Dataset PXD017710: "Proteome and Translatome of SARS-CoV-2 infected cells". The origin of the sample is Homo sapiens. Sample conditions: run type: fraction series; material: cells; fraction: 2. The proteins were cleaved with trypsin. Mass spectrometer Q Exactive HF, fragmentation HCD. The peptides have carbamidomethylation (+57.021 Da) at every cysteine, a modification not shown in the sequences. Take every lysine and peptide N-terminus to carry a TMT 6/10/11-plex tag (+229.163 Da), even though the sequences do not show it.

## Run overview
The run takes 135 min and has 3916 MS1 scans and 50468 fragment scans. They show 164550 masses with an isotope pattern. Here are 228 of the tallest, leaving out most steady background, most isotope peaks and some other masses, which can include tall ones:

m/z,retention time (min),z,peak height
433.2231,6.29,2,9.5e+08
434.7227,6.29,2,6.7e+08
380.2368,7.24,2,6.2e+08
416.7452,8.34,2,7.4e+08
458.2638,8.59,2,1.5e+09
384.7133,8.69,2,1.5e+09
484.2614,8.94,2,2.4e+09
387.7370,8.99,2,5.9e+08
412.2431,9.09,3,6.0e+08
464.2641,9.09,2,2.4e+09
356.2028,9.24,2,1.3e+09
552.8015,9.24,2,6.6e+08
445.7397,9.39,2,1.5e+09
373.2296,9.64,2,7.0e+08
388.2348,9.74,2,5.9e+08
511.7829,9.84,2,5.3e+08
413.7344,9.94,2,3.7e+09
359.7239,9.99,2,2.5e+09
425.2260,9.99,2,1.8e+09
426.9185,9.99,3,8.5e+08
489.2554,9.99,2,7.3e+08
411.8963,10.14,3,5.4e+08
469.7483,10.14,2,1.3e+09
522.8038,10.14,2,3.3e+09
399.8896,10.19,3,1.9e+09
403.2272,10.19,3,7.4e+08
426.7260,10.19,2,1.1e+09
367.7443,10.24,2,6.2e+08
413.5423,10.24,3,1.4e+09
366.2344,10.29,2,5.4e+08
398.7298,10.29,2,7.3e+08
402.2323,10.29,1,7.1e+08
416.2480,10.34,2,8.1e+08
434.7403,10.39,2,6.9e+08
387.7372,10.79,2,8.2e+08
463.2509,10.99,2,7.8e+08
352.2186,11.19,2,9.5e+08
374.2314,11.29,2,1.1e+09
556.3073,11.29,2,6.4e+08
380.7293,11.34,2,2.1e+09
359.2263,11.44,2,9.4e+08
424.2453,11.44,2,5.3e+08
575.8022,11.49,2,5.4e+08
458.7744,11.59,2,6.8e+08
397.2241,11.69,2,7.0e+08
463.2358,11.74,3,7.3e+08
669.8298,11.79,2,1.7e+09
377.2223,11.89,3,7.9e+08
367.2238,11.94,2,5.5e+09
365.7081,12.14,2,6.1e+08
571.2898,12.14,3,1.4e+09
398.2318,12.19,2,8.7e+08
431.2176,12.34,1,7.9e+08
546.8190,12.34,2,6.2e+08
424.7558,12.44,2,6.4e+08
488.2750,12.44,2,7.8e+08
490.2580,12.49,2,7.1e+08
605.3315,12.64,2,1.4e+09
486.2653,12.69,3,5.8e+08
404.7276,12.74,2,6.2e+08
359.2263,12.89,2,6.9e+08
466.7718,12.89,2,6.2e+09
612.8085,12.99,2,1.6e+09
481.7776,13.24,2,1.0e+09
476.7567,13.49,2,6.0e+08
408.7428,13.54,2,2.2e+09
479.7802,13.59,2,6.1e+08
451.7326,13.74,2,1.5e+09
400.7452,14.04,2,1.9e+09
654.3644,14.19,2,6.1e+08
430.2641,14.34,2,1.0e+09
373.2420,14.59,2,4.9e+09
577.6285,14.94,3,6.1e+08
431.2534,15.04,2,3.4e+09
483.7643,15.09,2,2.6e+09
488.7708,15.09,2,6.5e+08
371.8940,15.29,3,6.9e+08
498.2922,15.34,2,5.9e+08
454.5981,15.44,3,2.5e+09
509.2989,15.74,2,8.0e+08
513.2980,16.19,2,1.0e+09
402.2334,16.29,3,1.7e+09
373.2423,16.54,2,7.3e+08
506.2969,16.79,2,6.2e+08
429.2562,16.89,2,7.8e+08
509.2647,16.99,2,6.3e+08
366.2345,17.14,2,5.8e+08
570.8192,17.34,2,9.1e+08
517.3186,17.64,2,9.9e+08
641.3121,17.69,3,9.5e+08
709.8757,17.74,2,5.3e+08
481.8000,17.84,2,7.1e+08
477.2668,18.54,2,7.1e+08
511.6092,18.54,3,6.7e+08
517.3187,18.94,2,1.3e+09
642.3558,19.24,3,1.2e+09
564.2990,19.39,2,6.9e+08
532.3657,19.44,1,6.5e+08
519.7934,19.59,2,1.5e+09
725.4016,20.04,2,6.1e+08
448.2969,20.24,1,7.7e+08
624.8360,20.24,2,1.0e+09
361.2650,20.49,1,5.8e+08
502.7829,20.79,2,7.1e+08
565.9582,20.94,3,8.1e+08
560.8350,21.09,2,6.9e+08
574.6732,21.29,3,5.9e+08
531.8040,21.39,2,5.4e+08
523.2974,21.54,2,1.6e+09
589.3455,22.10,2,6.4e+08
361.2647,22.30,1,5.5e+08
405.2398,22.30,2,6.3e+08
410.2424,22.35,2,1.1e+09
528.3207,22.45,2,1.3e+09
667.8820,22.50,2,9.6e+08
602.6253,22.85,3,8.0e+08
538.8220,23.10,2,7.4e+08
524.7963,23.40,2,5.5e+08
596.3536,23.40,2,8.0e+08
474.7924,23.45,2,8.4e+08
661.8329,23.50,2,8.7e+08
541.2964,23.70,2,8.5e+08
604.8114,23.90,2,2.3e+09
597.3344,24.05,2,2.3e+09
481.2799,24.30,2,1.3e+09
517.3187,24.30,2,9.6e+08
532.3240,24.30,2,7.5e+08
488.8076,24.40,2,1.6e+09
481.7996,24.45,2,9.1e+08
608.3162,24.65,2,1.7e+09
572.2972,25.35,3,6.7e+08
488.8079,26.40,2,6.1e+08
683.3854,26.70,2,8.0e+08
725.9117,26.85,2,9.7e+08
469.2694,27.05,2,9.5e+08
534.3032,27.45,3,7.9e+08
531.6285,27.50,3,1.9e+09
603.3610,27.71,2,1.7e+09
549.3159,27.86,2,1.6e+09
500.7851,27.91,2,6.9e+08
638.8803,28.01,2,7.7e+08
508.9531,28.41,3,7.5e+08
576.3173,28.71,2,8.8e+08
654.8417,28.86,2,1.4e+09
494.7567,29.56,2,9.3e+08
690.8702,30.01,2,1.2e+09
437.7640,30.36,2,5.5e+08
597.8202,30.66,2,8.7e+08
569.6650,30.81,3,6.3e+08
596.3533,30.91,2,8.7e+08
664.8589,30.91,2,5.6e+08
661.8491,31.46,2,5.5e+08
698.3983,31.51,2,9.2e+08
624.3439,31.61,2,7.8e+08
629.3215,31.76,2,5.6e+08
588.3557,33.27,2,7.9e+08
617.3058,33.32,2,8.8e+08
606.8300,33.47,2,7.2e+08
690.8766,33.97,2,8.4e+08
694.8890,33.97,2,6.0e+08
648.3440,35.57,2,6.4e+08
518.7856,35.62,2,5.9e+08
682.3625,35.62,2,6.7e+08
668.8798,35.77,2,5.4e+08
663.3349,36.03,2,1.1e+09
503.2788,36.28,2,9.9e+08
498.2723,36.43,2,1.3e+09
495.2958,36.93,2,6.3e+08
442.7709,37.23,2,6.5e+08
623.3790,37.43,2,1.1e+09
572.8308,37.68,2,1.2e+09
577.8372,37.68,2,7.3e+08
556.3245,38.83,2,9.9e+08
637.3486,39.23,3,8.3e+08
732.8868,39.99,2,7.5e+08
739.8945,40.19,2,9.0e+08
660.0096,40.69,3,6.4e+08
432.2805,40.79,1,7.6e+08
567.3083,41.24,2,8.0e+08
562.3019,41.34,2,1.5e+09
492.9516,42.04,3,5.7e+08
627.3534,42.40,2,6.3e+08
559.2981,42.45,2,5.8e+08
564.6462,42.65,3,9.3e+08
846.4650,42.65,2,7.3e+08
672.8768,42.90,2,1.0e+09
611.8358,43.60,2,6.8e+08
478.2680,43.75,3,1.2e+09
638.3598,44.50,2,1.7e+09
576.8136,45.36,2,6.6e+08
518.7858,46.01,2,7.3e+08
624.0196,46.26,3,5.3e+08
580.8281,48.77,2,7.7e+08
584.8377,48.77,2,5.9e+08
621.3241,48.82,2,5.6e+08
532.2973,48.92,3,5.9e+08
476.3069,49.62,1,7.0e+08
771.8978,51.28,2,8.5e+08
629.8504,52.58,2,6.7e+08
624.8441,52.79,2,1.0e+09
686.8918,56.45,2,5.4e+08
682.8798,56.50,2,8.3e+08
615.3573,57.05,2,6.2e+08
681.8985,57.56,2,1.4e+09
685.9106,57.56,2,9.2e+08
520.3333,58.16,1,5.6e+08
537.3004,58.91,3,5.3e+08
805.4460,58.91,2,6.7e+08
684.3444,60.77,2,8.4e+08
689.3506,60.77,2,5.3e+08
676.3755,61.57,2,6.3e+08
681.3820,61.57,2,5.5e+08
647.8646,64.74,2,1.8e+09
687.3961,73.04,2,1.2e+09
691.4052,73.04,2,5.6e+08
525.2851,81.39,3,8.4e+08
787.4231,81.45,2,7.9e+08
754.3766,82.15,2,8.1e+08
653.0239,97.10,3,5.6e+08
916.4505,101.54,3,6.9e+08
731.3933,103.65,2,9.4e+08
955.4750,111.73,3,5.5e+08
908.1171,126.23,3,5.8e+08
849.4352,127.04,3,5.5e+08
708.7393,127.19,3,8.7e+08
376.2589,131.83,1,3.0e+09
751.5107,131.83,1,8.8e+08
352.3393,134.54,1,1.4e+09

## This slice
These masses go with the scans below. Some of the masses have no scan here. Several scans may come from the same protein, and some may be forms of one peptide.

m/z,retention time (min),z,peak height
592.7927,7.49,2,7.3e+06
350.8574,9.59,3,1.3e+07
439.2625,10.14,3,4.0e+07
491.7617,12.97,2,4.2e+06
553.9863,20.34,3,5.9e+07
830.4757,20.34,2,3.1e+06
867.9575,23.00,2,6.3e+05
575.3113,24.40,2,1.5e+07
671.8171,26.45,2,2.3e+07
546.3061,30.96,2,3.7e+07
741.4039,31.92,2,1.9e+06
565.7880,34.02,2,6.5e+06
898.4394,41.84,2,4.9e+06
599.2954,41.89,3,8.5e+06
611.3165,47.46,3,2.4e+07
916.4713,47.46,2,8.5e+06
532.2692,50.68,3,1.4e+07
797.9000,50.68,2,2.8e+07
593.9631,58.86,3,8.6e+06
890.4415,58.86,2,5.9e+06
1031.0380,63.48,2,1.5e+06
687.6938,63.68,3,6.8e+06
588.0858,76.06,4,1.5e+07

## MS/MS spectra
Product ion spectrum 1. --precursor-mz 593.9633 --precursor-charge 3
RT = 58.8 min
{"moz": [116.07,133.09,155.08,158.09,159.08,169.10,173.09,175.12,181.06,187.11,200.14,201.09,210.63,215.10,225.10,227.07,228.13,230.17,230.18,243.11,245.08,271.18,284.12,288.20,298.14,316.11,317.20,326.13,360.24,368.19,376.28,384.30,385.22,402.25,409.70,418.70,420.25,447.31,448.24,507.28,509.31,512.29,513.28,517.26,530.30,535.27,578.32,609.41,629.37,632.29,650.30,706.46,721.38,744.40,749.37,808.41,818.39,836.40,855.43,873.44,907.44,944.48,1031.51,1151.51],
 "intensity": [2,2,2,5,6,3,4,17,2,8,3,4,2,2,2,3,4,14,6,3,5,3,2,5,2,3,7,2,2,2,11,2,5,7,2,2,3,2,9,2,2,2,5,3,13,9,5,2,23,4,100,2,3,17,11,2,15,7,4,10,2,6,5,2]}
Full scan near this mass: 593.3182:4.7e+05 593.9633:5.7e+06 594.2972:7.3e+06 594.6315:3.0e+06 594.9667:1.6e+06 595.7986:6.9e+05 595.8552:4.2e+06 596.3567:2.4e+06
Peak annotations: 175.12 [y(1)]; 288.20 [y(2)]; 402.25 [y(3)]; 530.30 [y(4)]; 629.37 [y(5)]; 744.40 [y(6)]; 873.44 [y(7)]; 944.48 [y(8)]; 1031.51 [y(9)]; 317.20 [b(1)]; 448.24 [b(2)]; 535.27 [b(3)]; 650.30 [b(4)]; 749.37 [b(5)]; 836.40 [b(6)]; 907.44 [b(7)]; 1151.51 [b(9)]; 158.09 [y(1)-NH3]; 271.18 [y(2)-NH3]; 385.22 [y(3)-NH3]; 512.29 [y(4)-H2O]; 513.28 [y(4)-NH3]; 855.43 [y(7)-H2O]; 517.26 [b(3)-H2O]; 632.29 [b(4)-H2O]; 818.39 [b(6)-H2O]; 420.25 [a(2)]; 507.28 [a(3)]; 721.38 [a(5)]; 808.41 [a(6)]; 159.08 [internal SA]; 169.10 [internal VS-H2O]; 173.09 [internal AE-CO]; 187.11 [internal VS]; 200.14 [internal VQ-CO]; 201.09 [internal AE]; 215.10 [internal DV]; 227.07 [internal ED-H2O]; 228.13 [internal VQ]; 243.11 [internal QN]; 245.08 [internal ED]; 316.11 [internal AED]; 230.17 [intact tag]
Peptide: SMSDVSAEDVQNLR - 99%
Protein: LIM domain only protein 7 (LMO7, Q8WWI1)

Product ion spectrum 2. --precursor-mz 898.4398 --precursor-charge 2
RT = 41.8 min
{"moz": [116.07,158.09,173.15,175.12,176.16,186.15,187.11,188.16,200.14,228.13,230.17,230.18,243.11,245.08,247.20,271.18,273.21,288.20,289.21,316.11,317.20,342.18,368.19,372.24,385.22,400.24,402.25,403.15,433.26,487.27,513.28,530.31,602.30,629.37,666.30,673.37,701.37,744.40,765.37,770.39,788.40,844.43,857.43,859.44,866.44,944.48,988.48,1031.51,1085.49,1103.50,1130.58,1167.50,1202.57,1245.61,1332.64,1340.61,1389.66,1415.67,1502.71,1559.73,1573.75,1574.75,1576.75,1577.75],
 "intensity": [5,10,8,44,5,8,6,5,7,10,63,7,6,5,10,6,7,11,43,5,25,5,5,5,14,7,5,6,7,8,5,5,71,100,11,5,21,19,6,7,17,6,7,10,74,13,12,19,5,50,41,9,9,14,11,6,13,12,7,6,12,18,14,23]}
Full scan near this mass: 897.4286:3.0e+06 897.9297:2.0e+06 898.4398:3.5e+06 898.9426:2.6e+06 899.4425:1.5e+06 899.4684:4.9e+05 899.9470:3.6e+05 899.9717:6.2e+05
Relative to scan 1, this peptide measures about 16.00 Da heavier. Recurring here: scan 1's y(1), y(2), y(3), y(4), y(5), y(6), y(8) and y(9). Shifted by that mass: scan 1's b(4) to 666.30, b(5) to 765.37, b(9) to 1167.50.
Peak annotations: 175.12 [y(1)]; 288.20 [y(2)]; 402.25 [y(3)]; 530.31 [y(4)]; 629.37 [y(5)]; 744.40 [y(6)]; 944.48 [y(8)]; 1031.51 [y(9)]; 1130.58 [y(10)]; 1245.61 [y(11)]; 1332.64 [y(12)]; 317.20 [b(1)]; 666.30 [b(4)]; 765.37 [b(5)]; 1167.50 [b(9)]; 158.09 [y(1)-NH3]; 271.18 [y(2)-NH3]; 385.22 [y(3)-NH3]; 513.28 [y(4)-NH3]; 1415.67 [y(13)-CH4SO]; 400.24 [b(2)-CH4SO]; 487.27 [b(3)-CH4SO]; 602.30 [b(4)-CH4SO]; 701.37 [b(5)-CH4SO]; 788.40 [b(6)-CH4SO]; 859.44 [b(7)-CH4SO]; 988.48 [b(8)-CH4SO]; 1103.50 [b(9)-CH4SO]; 1202.57 [b(10)-CH4SO]; 289.21 [a(1)]; 866.44 [precursor-CH4SO^2]; 187.11 [internal VS]; 200.14 [internal VQ-CO]; 228.13 [internal VQ]; 243.11 [internal QN]; 245.08 [internal ED]; 316.11 [internal AED]; 342.18 [internal VQN]; 403.15 [internal SAED]; 230.17 [intact tag]
Peptide: SM(ox)SDVSAEDVQNLR - 99%
Protein: LIM domain only protein 7 (LMO7, Q8WWI1)

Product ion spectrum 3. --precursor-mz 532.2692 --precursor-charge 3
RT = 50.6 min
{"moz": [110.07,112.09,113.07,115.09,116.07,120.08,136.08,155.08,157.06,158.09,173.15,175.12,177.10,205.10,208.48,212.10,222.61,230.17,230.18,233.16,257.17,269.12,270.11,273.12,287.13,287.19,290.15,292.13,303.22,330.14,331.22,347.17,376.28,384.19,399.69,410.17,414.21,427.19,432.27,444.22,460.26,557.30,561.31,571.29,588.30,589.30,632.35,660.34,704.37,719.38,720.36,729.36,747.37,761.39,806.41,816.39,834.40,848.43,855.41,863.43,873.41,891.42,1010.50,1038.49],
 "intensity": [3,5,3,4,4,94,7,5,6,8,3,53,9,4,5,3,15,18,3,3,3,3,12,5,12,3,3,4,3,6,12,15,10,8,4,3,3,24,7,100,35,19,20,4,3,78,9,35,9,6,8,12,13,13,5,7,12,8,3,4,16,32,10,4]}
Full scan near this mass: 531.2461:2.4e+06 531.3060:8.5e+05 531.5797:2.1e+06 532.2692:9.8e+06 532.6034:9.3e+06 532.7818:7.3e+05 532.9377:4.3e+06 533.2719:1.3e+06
Peak annotations: 175.12 [y(1)]; 290.15 [y(2)]; 347.17 [y(3)]; 444.22 [y(4)]; 222.61 [y(4)^2]; 557.30 [y(5)]; 704.37 [y(6)]; 761.39 [y(7)]; 848.43 [y(8)]; 331.22 [b(1)]; 460.26 [b(2)]; 589.30 [b(3)]; 660.34 [b(4)]; 747.37 [b(5)]; 834.40 [b(6)]; 891.42 [b(7)]; 1038.49 [b(8)]; 158.09 [y(1)-NH3]; 273.12 [y(2)-NH3]; 330.14 [y(3)-NH3]; 427.19 [y(4)-NH3]; 571.29 [b(3)-H2O]; 729.36 [b(5)-H2O]; 816.39 [b(6)-H2O]; 873.41 [b(7)-H2O]; 303.22 [a(1)]; 432.27 [a(2)]; 561.31 [a(3)]; 632.35 [a(4)]; 719.38 [a(5)]; 806.41 [a(6)]; 863.43 [a(7)]; 1010.50 [a(8)]; 155.08 [internal PG]; 177.10 [internal GF-CO]; 205.10 [internal GF]; 270.11 [internal PGD]; 292.13 [internal SGF]; 112.09 [imm(R-NH3)]; 120.08 [imm(F)]; 230.17 [intact tag]
Peptide: TEEASSGFLPGDR - 99%
Protein: LIM domain only protein 7 (LMO7, Q8WWI1)

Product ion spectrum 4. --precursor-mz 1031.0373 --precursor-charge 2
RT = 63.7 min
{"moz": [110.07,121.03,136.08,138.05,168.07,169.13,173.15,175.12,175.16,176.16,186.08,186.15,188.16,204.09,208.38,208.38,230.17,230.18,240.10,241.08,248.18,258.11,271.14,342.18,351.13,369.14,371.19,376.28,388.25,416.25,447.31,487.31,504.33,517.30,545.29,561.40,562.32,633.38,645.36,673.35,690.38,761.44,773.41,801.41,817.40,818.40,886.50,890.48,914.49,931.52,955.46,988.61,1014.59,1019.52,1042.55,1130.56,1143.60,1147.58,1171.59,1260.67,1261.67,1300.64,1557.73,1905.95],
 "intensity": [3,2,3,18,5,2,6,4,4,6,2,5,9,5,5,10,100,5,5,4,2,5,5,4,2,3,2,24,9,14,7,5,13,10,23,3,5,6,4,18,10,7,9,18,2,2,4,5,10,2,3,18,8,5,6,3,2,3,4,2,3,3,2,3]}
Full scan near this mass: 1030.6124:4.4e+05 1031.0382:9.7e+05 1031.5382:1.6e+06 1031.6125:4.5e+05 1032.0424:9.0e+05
Peak annotations: 376.28 [y(1)]; 504.33 [y(2)]; 633.38 [y(3)]; 761.44 [y(4)]; 890.48 [y(5)]; 1019.52 [y(6)]; 1147.58 [y(7)]; 1260.67 [y(8)]; 416.25 [b(1)]; 545.29 [b(2)]; 673.35 [b(3)]; 801.41 [b(4)]; 914.49 [b(5)]; 1042.55 [b(6)]; 1171.59 [b(7)]; 1300.64 [b(8)]; 1557.73 [b(10)]; 487.31 [y(2)-NH3]; 388.25 [a(1)]; 517.30 [a(2)]; 645.36 [a(3)]; 773.41 [a(4)]; 886.50 [a(5)]; 1143.60 [a(7)]; 371.19 [internal LQE]; 230.17 [intact tag]; 1261.67 [y(8) 13C]
Peptide: WEQQLQEEQEQK - 99%
Protein: LIM domain only protein 7 (LMO7, Q8WWI1)

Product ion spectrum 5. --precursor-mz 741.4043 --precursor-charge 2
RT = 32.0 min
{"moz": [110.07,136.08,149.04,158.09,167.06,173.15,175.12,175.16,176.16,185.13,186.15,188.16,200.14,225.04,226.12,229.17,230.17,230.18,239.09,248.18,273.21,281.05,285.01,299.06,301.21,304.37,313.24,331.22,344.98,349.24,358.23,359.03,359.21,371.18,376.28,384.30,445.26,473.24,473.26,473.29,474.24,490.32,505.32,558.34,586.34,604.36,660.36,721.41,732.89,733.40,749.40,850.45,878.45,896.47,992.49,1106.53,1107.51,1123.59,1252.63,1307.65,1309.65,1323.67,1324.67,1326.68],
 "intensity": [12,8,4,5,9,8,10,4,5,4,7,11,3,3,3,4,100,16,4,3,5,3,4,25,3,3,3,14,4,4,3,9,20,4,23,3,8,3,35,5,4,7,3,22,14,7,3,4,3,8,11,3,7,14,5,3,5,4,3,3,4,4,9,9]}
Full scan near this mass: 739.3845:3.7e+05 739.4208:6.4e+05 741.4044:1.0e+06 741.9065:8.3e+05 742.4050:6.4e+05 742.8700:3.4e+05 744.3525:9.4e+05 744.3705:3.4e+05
Peak annotations: 376.28 [y(1)]; 490.32 [y(2)]; 604.36 [y(3)]; 733.40 [y(4)]; 896.47 [y(5)]; 1123.59 [y(7)]; 359.21 [b(1)]; 473.26 [b(2)]; 586.34 [b(3)]; 749.40 [b(4)]; 878.45 [b(5)]; 992.49 [b(6)]; 1106.53 [b(7)]; 473.29 [y(2)-NH3]; 331.22 [a(1)]; 445.26 [a(2)]; 558.34 [a(3)]; 721.41 [a(4)]; 850.45 [a(5)]; 732.89 [precursor-NH3^2]; 136.08 [imm(Y)]; 230.17 [intact tag]
Peptide: ENIYENNK - 99%
Protein: MICAL-like protein 2 (MICALL2, Q8IY33)

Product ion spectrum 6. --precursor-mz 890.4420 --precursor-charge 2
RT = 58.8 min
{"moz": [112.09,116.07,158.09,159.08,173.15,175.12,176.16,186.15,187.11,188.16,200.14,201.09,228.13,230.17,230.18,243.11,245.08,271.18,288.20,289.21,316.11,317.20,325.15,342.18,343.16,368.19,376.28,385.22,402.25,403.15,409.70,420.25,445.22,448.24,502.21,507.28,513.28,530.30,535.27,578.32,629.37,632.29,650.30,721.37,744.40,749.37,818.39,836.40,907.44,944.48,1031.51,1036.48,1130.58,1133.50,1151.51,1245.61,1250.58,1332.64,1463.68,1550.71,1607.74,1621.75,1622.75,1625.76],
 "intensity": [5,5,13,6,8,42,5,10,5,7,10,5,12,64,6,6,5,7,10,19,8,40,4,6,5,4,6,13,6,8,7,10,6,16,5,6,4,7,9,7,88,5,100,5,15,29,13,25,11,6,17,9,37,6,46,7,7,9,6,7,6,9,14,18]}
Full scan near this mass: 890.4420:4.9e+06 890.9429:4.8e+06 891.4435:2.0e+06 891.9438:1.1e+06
The same neutral mass as scan 1, at another charge and at about the same time. Recurring here: that scan's y(1), y(2), y(3), y(4), y(5), y(6), y(8) and y(9).
Peak annotations: 175.12 [y(1)]; 288.20 [y(2)]; 402.25 [y(3)]; 530.30 [y(4)]; 629.37 [y(5)]; 744.40 [y(6)]; 944.48 [y(8)]; 1031.51 [y(9)]; 1130.58 [y(10)]; 1245.61 [y(11)]; 1332.64 [y(12)]; 1463.68 [y(13)]; 317.20 [b(1)]; 448.24 [b(2)]; 535.27 [b(3)]; 650.30 [b(4)]; 749.37 [b(5)]; 836.40 [b(6)]; 907.44 [b(7)]; 1036.48 [b(8)]; 1151.51 [b(9)]; 1250.58 [b(10)]; 158.09 [y(1)-NH3]; 271.18 [y(2)-NH3]; 385.22 [y(3)-NH3]; 513.28 [y(4)-NH3]; 632.29 [b(4)-H2O]; 818.39 [b(6)-H2O]; 1133.50 [b(9)-H2O]; 289.21 [a(1)]; 420.25 [a(2)]; 507.28 [a(3)]; 721.37 [a(5)]; 159.08 [internal SA]; 187.11 [internal VS]; 200.14 [internal VQ-CO]; 201.09 [internal AE]; 228.13 [internal VQ]; 243.11 [internal QN]; 245.08 [internal ED]; 316.11 [internal AED]; 342.18 [internal VQN]; 343.16 [internal DVQ]; 403.15 [internal SAED]; 112.09 [imm(R-NH3)]; 230.17 [intact tag]
Peptide: SMSDVSAEDVQNLR - 99%
Protein: LIM domain only protein 7 (LMO7, Q8WWI1)

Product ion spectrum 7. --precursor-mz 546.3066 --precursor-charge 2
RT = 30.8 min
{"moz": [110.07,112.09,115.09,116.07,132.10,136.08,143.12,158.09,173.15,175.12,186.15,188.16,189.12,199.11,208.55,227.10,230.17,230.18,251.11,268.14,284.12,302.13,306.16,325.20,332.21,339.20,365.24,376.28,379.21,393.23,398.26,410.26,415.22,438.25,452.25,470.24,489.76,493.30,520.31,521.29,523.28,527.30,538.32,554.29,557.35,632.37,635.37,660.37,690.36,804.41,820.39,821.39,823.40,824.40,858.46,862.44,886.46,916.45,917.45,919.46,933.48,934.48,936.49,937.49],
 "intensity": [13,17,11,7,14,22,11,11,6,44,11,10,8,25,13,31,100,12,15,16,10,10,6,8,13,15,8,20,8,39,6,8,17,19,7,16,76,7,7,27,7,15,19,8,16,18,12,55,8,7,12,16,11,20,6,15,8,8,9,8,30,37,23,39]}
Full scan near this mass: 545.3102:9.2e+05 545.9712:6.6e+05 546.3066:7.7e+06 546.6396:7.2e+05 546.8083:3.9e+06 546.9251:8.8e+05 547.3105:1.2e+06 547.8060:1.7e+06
Peak annotations: 132.10 [y(1)]; 189.12 [y(2)]; 415.22 [y(4)]; 393.23 [b(1)]; 521.29 [b(2)]; 452.25 [b(5)^2]; 554.29 [y(5)-NH3]; 660.37 [b(3)-NH3]; 379.21 [b(4)-NH3^2]; 886.46 [b(5)-NH3]; 365.24 [a(1)]; 493.30 [a(2)]; 284.12 [internal PEG]; 112.09 [imm(R-NH3)]; 136.08 [imm(Y)]; 230.17 [intact tag]
Peptide: YQRPEGL - 90%
Protein: Probable cytosolic iron-sulfur protein assembly protein CIAO1 (CIAO1, O76071)

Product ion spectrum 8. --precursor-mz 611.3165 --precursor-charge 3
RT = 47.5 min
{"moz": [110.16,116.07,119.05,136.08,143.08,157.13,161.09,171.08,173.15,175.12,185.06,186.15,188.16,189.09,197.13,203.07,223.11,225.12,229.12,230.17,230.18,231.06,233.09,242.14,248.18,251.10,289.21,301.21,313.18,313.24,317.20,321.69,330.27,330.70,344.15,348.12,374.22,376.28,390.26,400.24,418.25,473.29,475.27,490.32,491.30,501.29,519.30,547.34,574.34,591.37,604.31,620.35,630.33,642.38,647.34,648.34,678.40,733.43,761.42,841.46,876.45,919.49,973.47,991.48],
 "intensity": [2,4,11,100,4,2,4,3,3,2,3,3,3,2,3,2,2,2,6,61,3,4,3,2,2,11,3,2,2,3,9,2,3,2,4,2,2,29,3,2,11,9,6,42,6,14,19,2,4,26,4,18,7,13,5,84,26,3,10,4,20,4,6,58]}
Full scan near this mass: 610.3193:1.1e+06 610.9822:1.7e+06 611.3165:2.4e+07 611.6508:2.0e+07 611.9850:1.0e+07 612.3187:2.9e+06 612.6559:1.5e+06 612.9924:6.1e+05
Peak annotations: 376.28 [y(1)]; 490.32 [y(2)]; 591.37 [y(3)]; 678.40 [y(4)]; 841.46 [y(5)]; 317.20 [b(1)]; 418.25 [b(2)]; 519.30 [b(3)]; 648.34 [b(4)]; 761.42 [b(5)]; 876.45 [b(6)]; 991.48 [b(7)]; 473.29 [y(2)-NH3]; 574.34 [y(3)-NH3]; 330.70 [y(4)-H2O^2]; 400.24 [b(2)-H2O]; 501.29 [b(3)-H2O]; 630.33 [b(4)-H2O]; 973.47 [b(7)-H2O]; 289.21 [a(1)]; 390.26 [a(2)]; 491.30 [a(3)]; 620.35 [a(4)]; 733.43 [a(5)]; 161.09 [internal ST-CO]; 171.08 [internal ST-H2O]; 189.09 [internal ST]; 203.07 [internal DD-CO]; 223.11 [internal YS-CO]; 229.12 [internal LD]; 231.06 [internal DD]; 233.09 [internal YS-H2O]; 251.10 [internal YS]; 344.15 [internal LDD]; 136.08 [imm(Y)]; 230.17 [intact tag]
Peptide: STTELDDYSTNK - 99%
Protein: LIM domain only protein 7 (LMO7, Q8WWI1)

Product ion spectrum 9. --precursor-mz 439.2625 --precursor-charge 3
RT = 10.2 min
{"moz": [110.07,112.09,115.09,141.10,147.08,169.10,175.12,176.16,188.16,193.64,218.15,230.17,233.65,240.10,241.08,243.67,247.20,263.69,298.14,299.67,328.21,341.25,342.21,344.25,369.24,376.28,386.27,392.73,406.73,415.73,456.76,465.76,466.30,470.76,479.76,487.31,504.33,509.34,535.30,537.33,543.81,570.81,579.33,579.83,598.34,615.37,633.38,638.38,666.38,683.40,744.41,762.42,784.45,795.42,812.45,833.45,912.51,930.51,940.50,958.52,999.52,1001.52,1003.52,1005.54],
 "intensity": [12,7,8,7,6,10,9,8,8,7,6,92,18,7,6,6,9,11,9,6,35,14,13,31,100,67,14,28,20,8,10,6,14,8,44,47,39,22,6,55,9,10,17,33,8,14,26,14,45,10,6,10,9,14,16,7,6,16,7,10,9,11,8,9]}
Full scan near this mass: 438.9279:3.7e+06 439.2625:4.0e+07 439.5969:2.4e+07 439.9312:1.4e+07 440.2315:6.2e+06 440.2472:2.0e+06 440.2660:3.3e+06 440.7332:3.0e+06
Peak annotations: 376.28 [y(1)]; 504.33 [y(2)]; 633.38 [y(3)]; 762.42 [y(4)]; 833.45 [y(5)]; 930.51 [y(6)]; 465.76 [y(6)^2]; 386.27 [b(1)]; 193.64 [b(1)^2]; 683.40 [b(4)]; 342.21 [b(4)^2]; 812.45 [b(5)]; 406.73 [b(5)^2]; 940.50 [b(6)]; 470.76 [b(6)^2]; 487.31 [y(2)-NH3]; 615.37 [y(3)-H2O]; 744.41 [y(4)-H2O]; 466.30 [b(2)-NH3]; 233.65 [b(2)-NH3^2]; 537.33 [b(3)-NH3]; 666.38 [b(4)-NH3]; 795.42 [b(5)-NH3]; 784.45 [a(5)]; 912.51 [a(6)]; 141.10 [internal PA-CO]; 169.10 [internal PA]; 298.14 [internal PAE]; 112.09 [imm(R-NH3)]; 230.17 [intact tag]
Peptide: RPAEEQK - 99%
Protein: LIM domain only protein 7 (LMO7, Q8WWI1)

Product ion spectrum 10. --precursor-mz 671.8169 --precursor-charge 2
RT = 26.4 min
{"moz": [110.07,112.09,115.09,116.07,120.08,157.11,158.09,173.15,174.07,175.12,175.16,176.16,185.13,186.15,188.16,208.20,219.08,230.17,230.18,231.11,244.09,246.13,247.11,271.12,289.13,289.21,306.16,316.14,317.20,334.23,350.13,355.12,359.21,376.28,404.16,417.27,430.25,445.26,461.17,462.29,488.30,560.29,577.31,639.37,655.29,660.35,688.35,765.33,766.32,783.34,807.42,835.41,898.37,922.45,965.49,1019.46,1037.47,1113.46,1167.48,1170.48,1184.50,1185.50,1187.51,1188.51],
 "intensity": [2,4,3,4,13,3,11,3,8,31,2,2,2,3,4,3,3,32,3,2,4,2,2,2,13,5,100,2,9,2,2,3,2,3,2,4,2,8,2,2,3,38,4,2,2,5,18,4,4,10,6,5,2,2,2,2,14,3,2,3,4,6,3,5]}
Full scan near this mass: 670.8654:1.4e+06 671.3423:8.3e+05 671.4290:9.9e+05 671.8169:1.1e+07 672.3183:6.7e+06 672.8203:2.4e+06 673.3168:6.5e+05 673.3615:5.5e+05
Peak annotations: 175.12 [y(1)]; 306.16 [y(2)]; 655.29 [y(5)]; 783.34 [y(6)]; 898.37 [y(7)]; 317.20 [b(1)]; 445.26 [b(2)]; 560.29 [b(3)]; 688.35 [b(4)]; 835.41 [b(5)]; 922.45 [b(6)]; 1037.47 [b(7)]; 157.11 [y(1)-H2O]; 158.09 [y(1)-NH3]; 289.13 [y(2)-NH3]; 404.16 [y(3)-NH3]; 765.33 [y(6)-H2O]; 766.32 [y(6)-NH3]; 1019.46 [b(7)-H2O]; 289.21 [a(1)]; 417.27 [a(2)]; 660.35 [a(4)]; 807.42 [a(5)]; 244.09 [internal QD]; 350.13 [internal FSD]; 112.09 [imm(R-NH3)]; 120.08 [imm(F)]; 230.17 [intact tag]
Peptide: SQDQFSDMR - 99%
Protein: LIM domain only protein 7 (LMO7, Q8WWI1)

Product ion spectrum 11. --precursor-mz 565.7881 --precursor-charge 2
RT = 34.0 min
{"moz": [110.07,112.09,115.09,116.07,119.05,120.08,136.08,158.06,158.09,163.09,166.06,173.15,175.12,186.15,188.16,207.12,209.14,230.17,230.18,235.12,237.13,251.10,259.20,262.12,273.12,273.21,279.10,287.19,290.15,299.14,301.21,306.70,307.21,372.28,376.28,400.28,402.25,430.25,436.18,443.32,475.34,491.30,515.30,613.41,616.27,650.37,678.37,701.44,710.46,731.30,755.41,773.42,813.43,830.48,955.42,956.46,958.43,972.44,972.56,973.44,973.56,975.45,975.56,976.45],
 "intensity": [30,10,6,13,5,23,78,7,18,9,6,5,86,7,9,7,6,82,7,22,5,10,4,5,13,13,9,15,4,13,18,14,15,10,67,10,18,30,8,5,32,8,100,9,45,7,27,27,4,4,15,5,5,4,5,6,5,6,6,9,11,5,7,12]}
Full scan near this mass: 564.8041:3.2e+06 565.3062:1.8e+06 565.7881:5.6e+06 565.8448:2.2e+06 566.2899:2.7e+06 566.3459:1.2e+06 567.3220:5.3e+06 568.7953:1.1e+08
Peak annotations: 175.12 [y(1)]; 290.15 [y(2)]; 616.27 [y(4)]; 731.30 [y(5)]; 287.19 [b(1)]; 400.28 [b(2)]; 515.30 [b(3)]; 678.37 [b(4)]; 956.46 [b(6)]; 158.09 [y(1)-NH3]; 273.12 [y(2)-NH3]; 436.18 [y(3)-NH3]; 259.20 [a(1)]; 372.28 [a(2)]; 650.37 [a(4)]; 112.09 [imm(R-NH3)]; 136.08 [imm(Y)]; 230.17 [intact tag]
Peptide: GIDYYDR - 99%
Protein: Solute carrier family 12 member 4 (SLC12A4, Q9UP95)

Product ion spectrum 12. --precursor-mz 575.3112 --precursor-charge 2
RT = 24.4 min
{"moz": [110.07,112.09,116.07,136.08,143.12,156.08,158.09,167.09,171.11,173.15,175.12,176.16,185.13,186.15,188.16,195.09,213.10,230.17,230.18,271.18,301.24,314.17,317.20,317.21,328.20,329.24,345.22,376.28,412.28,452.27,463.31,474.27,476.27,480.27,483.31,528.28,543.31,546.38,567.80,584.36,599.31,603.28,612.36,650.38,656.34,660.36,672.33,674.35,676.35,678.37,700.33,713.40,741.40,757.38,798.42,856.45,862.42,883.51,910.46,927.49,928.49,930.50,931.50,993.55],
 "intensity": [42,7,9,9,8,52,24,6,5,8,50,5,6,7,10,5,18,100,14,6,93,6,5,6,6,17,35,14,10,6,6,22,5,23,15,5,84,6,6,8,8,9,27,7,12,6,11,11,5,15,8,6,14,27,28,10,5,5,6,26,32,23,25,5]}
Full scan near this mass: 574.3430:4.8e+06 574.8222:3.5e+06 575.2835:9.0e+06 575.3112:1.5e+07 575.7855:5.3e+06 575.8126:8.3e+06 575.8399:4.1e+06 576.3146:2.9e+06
Peak annotations: 175.12 [y(1)]; 345.22 [y(3)]; 474.27 [y(4)]; 674.35 [y(6)]; 329.24 [b(1)]; 476.27 [b(2)]; 676.35 [b(4)]; 862.42 [b(6)]; 158.09 [y(1)-NH3]; 271.18 [y(2)-NH3]; 328.20 [y(3)-NH3]; 656.34 [y(6)-H2O]; 757.38 [y(7)-CH4SO]; 412.28 [b(2)-CH4SO]; 483.31 [b(3)-CH4SO]; 612.36 [b(4)-CH4SO]; 741.40 [b(5)-CH4SO]; 798.42 [b(6)-CH4SO]; 301.24 [a(1)]; 543.31 [precursor-CH4SO^2]; 112.09 [imm(R-NH3)]; 230.17 [intact tag]
Peptide: VM(ox)AEEGLR - 99%
Protein: Phosphatidylserine lipase ABHD16A (ABHD16A, O95870)

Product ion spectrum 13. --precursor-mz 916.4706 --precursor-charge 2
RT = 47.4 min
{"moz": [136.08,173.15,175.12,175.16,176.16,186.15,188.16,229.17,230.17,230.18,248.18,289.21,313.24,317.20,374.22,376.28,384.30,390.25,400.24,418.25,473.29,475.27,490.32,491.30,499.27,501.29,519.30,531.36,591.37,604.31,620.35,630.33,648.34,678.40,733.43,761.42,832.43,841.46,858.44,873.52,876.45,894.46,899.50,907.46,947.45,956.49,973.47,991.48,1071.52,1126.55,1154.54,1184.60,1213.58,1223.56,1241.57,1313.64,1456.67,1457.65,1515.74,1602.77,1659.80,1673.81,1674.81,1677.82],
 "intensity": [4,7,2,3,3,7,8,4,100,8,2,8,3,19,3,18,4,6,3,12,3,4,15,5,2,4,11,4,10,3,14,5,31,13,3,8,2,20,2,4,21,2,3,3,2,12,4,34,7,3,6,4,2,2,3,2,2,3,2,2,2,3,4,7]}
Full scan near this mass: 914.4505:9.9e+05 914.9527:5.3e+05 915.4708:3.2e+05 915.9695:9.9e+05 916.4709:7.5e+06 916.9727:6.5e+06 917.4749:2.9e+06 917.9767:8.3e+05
Same neutral mass as scan 8, at another charge and at about the same time. The peaks in common include that scan's b(5), b(6), b(7), y(1), y(2), y(3), y(4) and y(5).
Peak annotations: 376.28 [y(1)]; 490.32 [y(2)]; 591.37 [y(3)]; 678.40 [y(4)]; 841.46 [y(5)]; 956.49 [y(6)]; 1071.52 [y(7)]; 1184.60 [y(8)]; 1313.64 [y(9)]; 1515.74 [y(11)]; 317.20 [b(1)]; 418.25 [b(2)]; 519.30 [b(3)]; 648.34 [b(4)]; 761.42 [b(5)]; 876.45 [b(6)]; 991.48 [b(7)]; 1154.54 [b(8)]; 1241.57 [b(9)]; 1456.67 [b(11)]; 473.29 [y(2)-NH3]; 400.24 [b(2)-H2O]; 501.29 [b(3)-H2O]; 630.33 [b(4)-H2O]; 858.44 [b(6)-H2O]; 973.47 [b(7)-H2O]; 1223.56 [b(9)-H2O]; 289.21 [a(1)]; 390.25 [a(2)]; 491.30 [a(3)]; 620.35 [a(4)]; 733.43 [a(5)]; 1126.55 [a(8)]; 1213.58 [a(9)]; 907.46 [precursor-H2O^2]; 136.08 [imm(Y)]; 230.17 [intact tag]
Peptide: STTELDDYSTNK - 99%
Protein: LIM domain only protein 7 (LMO7, Q8WWI1)

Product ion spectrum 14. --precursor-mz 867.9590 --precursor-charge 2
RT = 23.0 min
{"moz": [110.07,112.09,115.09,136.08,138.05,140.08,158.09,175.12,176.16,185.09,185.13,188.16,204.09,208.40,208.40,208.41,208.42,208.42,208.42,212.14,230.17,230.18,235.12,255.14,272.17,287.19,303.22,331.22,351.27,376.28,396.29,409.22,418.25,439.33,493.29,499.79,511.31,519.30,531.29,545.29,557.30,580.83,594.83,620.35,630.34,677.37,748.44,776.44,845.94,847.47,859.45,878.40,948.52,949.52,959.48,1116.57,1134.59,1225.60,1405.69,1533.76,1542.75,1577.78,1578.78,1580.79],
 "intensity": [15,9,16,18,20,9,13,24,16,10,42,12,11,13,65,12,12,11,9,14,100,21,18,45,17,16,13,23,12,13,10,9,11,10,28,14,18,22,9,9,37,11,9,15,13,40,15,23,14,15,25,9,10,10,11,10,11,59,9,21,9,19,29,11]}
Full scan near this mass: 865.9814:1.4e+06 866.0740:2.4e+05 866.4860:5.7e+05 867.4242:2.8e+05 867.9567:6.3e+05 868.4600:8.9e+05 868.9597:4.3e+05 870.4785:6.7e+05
Peak annotations: 175.12 [y(1)]; 272.17 [y(2)]; 557.30 [y(5)]; 959.48 [y(9)]; 331.22 [b(1)]; 418.25 [b(2)]; 519.30 [b(3)]; 620.35 [b(4)]; 677.37 [b(5)]; 776.44 [b(6)]; 847.47 [b(7)]; 948.52 [b(8)]; 158.09 [y(1)-NH3]; 255.14 [y(2)-NH3]; 303.22 [a(1)]; 748.44 [a(6)]; 859.45 [precursor-NH3^2]; 112.09 [imm(R-NH3)]; 230.17 [intact tag]; 949.52 [b(8) 13C]
Peptide: TSTTGVATTQ(deam)SPTPR - 98%
Protein: LIM domain only protein 7 (LMO7, Q8WWI1)

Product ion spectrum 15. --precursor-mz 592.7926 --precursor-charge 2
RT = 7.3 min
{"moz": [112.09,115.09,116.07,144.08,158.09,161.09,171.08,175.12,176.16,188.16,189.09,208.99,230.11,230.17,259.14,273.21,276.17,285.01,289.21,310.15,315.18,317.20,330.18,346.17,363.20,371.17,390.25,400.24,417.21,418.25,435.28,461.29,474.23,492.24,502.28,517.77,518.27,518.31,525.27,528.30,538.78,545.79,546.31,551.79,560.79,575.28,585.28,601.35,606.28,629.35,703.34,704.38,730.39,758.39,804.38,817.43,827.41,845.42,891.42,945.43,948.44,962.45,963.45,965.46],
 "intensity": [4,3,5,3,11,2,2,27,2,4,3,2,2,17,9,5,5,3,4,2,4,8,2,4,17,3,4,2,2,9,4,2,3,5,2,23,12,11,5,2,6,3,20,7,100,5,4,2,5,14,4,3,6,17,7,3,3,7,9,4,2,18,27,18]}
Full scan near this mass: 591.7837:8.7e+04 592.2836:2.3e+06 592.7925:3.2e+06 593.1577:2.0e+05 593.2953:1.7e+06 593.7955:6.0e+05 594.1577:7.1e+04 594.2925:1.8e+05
Peak annotations: 175.12 [y(1)]; 276.17 [y(2)]; 363.20 [y(3)]; 492.24 [y(4)]; 317.20 [b(1)]; 418.25 [b(2)]; 546.31 [b(3)]; 158.09 [y(1)-NH3]; 259.14 [y(2)-NH3]; 346.17 [y(3)-NH3]; 474.23 [y(4)-H2O]; 575.28 [y(5)-CH4SO]; 703.34 [y(6)-CH4SO]; 804.38 [y(7)-CH4SO]; 400.24 [b(2)-H2O]; 528.30 [b(3)-H2O]; 629.35 [b(4)-CH4SO]; 758.39 [b(5)-CH4SO]; 845.42 [b(6)-CH4SO]; 891.42 [b(6)-H2O]; 289.21 [a(1)]; 390.25 [a(2)]; 518.31 [a(3)]; 560.79 [precursor-CH4SO^2]; 112.09 [imm(R-NH3)]; 230.17 [intact tag]
Peptide: STQM(ox)ESTR - 99%
Protein: LIM domain only protein 7 (LMO7, Q8WWI1)

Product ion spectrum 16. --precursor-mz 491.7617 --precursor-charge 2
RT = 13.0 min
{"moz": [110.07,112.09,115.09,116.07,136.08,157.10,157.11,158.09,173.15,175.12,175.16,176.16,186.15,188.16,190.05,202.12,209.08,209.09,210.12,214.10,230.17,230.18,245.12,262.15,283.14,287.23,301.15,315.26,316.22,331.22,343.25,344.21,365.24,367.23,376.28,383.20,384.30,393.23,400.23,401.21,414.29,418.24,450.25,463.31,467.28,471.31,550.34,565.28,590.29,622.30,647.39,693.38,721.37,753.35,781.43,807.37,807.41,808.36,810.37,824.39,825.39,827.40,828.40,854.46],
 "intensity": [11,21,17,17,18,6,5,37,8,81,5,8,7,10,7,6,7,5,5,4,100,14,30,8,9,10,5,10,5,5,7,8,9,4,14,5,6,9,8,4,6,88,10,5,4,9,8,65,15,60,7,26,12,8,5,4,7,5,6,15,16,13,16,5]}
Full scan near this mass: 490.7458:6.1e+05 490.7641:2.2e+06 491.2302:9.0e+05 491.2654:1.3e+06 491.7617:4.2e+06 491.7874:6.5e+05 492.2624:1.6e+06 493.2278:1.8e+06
Peak annotations: 175.12 [y(1)]; 262.15 [y(2)]; 418.24 [y(4)]; 590.29 [y(6)]; 393.23 [b(1)]; 450.25 [b(2)]; 565.28 [b(3)]; 622.30 [b(4)]; 721.37 [b(5)]; 157.11 [y(1)-H2O]; 158.09 [y(1)-NH3]; 245.12 [y(2)-NH3]; 400.23 [y(4)-H2O]; 401.21 [y(4)-NH3]; 365.24 [a(1)]; 693.38 [a(5)]; 157.10 [internal GV]; 112.09 [imm(R-NH3)]; 136.08 [imm(Y)]; 230.17 [intact tag]
Peptide: YGDGVSR - 99%
Protein: Solute carrier family 12 member 4 (SLC12A4, Q9UP95)

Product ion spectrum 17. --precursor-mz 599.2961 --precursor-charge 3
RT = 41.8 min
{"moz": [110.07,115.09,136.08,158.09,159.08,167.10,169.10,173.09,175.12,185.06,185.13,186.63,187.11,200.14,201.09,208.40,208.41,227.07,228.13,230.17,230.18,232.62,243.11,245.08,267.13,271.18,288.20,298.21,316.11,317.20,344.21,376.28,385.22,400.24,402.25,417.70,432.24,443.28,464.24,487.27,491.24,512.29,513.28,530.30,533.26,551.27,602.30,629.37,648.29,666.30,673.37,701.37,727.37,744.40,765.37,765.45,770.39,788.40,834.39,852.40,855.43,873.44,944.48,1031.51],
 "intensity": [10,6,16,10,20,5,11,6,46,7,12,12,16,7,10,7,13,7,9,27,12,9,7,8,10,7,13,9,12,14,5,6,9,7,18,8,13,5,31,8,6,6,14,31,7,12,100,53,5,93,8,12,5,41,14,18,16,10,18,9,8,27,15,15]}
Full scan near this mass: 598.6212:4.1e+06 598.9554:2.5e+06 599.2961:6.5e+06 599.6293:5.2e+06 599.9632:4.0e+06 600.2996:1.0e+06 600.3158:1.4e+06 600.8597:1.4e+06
The same neutral mass as scan 2, at another charge and at about the same time. The peaks in common include that scan's y(1), y(2), y(3), y(4), y(5), y(6), y(8) and y(9).
Peak annotations: 175.12 [y(1)]; 288.20 [y(2)]; 402.25 [y(3)]; 530.30 [y(4)]; 629.37 [y(5)]; 744.40 [y(6)]; 873.44 [y(7)]; 944.48 [y(8)]; 1031.51 [y(9)]; 317.20 [b(1)]; 464.24 [b(2)]; 551.27 [b(3)]; 666.30 [b(4)]; 765.37 [b(5)]; 852.40 [b(6)]; 158.09 [y(1)-NH3]; 271.18 [y(2)-NH3]; 385.22 [y(3)-NH3]; 512.29 [y(4)-H2O]; 513.28 [y(4)-NH3]; 727.37 [y(6)-NH3]; 855.43 [y(7)-H2O]; 400.24 [b(2)-CH4SO]; 487.27 [b(3)-CH4SO]; 533.26 [b(3)-H2O]; 602.30 [b(4)-CH4SO]; 648.29 [b(4)-H2O]; 701.37 [b(5)-CH4SO]; 788.40 [b(6)-CH4SO]; 834.39 [b(6)-H2O]; 159.08 [internal SA]; 169.10 [internal VS-H2O]; 173.09 [internal AE-CO]; 187.11 [internal VS]; 200.14 [internal VQ-CO]; 201.09 [internal AE]; 227.07 [internal ED-H2O]; 228.13 [internal VQ]; 243.11 [internal QN]; 245.08 [internal ED]; 316.11 [internal AED]; 230.17 [intact tag]
Peptide: SM(ox)SDVSAEDVQNLR - 99%
Protein: LIM domain only protein 7 (LMO7, Q8WWI1)

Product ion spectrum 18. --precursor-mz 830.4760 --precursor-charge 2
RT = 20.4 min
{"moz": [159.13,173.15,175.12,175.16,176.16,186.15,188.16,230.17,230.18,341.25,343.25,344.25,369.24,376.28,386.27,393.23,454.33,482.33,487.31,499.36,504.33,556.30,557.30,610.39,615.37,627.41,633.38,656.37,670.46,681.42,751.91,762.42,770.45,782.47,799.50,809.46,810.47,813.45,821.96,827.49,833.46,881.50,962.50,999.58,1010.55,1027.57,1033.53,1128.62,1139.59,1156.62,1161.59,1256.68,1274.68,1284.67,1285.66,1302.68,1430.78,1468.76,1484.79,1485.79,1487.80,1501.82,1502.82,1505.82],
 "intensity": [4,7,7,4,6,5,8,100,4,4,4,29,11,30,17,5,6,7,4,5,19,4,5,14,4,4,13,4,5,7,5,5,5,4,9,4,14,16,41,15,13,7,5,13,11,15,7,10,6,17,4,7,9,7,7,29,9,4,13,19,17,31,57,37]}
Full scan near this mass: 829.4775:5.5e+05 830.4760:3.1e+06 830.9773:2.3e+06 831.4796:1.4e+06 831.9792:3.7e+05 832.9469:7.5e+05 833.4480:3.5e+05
Peak annotations: 376.28 [y(1)]; 504.33 [y(2)]; 633.38 [y(3)]; 762.42 [y(4)]; 833.46 [y(5)]; 962.50 [y(6)]; 1033.53 [y(7)]; 1161.59 [y(8)]; 1274.68 [y(9)]; 386.27 [b(1)]; 499.36 [b(2)]; 627.41 [b(3)]; 827.49 [b(5)]; 1027.57 [b(7)]; 1156.62 [b(8)]; 1284.67 [b(9)]; 487.31 [y(2)-NH3]; 615.37 [y(3)-H2O]; 1256.68 [y(9)-H2O]; 482.33 [b(2)-NH3]; 610.39 [b(3)-NH3]; 681.42 [b(4)-NH3]; 810.47 [b(5)-NH3]; 881.50 [b(6)-NH3]; 1010.55 [b(7)-NH3]; 1139.59 [b(8)-NH3]; 799.50 [a(5)]; 999.58 [a(7)]; 1128.62 [a(8)]; 821.96 [precursor-NH3^2]; 230.17 [intact tag]
Peptide: RLQAEAEEQK - 99%
Protein: LIM domain only protein 7 (LMO7, Q8WWI1)

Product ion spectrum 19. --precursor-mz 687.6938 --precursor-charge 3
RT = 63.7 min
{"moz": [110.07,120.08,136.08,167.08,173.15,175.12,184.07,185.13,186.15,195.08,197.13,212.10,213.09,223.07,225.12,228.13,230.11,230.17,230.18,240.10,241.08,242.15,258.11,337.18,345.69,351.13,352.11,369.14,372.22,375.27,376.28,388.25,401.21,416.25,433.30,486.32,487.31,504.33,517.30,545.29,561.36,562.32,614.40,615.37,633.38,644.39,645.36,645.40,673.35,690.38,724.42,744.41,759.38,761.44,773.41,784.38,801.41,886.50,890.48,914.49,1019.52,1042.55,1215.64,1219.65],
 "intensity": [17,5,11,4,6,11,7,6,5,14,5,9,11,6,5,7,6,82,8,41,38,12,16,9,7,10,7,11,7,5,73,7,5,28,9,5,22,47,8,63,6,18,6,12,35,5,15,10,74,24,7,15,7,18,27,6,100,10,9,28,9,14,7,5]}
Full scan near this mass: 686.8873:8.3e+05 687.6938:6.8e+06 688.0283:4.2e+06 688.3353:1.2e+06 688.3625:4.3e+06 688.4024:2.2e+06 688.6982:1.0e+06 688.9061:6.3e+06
The same neutral mass as scan 4, in a different charge state and at about the same time. The peaks in common include scan 4's b(5), b(6), y(1), y(2), y(3), y(4), y(5) and y(6).
Peak annotations: 376.28 [y(1)]; 504.33 [y(2)]; 633.38 [y(3)]; 761.44 [y(4)]; 890.48 [y(5)]; 1019.52 [y(6)]; 416.25 [b(1)]; 545.29 [b(2)]; 673.35 [b(3)]; 801.41 [b(4)]; 914.49 [b(5)]; 1042.55 [b(6)]; 486.32 [y(2)-H2O]; 487.31 [y(2)-NH3]; 615.37 [y(3)-H2O]; 744.41 [y(4)-NH3]; 372.22 [y(4)-H2O^2]; 784.38 [b(4)-NH3]; 388.25 [a(1)]; 517.30 [a(2)]; 645.36 [a(3)]; 773.41 [a(4)]; 886.50 [a(5)]; 230.11 [internal EQ-CO]; 240.10 [internal EQ-H2O]; 242.15 [internal QL]; 258.11 [internal EQ]; 230.17 [intact tag]
Peptide: WEQQLQEEQEQK - 99%
Protein: LIM domain only protein 7 (LMO7, Q8WWI1)

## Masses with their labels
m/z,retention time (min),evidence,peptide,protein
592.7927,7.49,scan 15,STQM(ox)ESTR,LMO7
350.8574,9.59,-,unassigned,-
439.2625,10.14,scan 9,RPAEEQK,LMO7
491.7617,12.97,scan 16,YGDGVSR,SLC12A4
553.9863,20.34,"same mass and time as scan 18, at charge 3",RLQAEAEEQK,LMO7
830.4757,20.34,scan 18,RLQAEAEEQK,LMO7
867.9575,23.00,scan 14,TSTTGVATTQ(deam)SPTPR,LMO7
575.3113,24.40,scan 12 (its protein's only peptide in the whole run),VM(ox)AEEGLR,ABHD16A (rests on one peptide)
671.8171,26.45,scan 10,SQDQFSDMR,LMO7
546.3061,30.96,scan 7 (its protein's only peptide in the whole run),YQRPEGL,CIAO1 (rests on one peptide)
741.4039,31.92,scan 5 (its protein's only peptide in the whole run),ENIYENNK,MICALL2 (rests on one peptide)
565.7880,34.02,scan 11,GIDYYDR,SLC12A4
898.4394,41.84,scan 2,SM(ox)SDVSAEDVQNLR,LMO7
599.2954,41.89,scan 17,SM(ox)SDVSAEDVQNLR,LMO7
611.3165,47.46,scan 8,STTELDDYSTNK,LMO7
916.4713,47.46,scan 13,STTELDDYSTNK,LMO7
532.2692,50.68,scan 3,TEEASSGFLPGDR,LMO7
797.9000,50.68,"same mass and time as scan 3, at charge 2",TEEASSGFLPGDR,LMO7
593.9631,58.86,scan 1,SMSDVSAEDVQNLR,LMO7
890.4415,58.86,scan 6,SMSDVSAEDVQNLR,LMO7
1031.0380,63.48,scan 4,WEQQLQEEQEQK,LMO7
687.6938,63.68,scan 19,WEQQLQEEQEQK,LMO7
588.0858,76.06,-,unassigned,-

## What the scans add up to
- Scans 1, 2, 3, 4, 6, 8, 9, 10, 13, 14, 15, 17, 18 and 19: 9 peptides of LIM domain only protein 7 (LMO7, Q8WWI1). These scans cover residues 704-717, 884-891, 1034-1042, 1350-1378, 1406-1418, 1423-1434 and 1576-1590 of its 1683 residues.
- Scans 11 and 16: 2 peptides of Solute carrier family 12 member 4 (SLC12A4, Q9UP95). These scans cover residues 58-64 and 486-492 of its 1085 residues.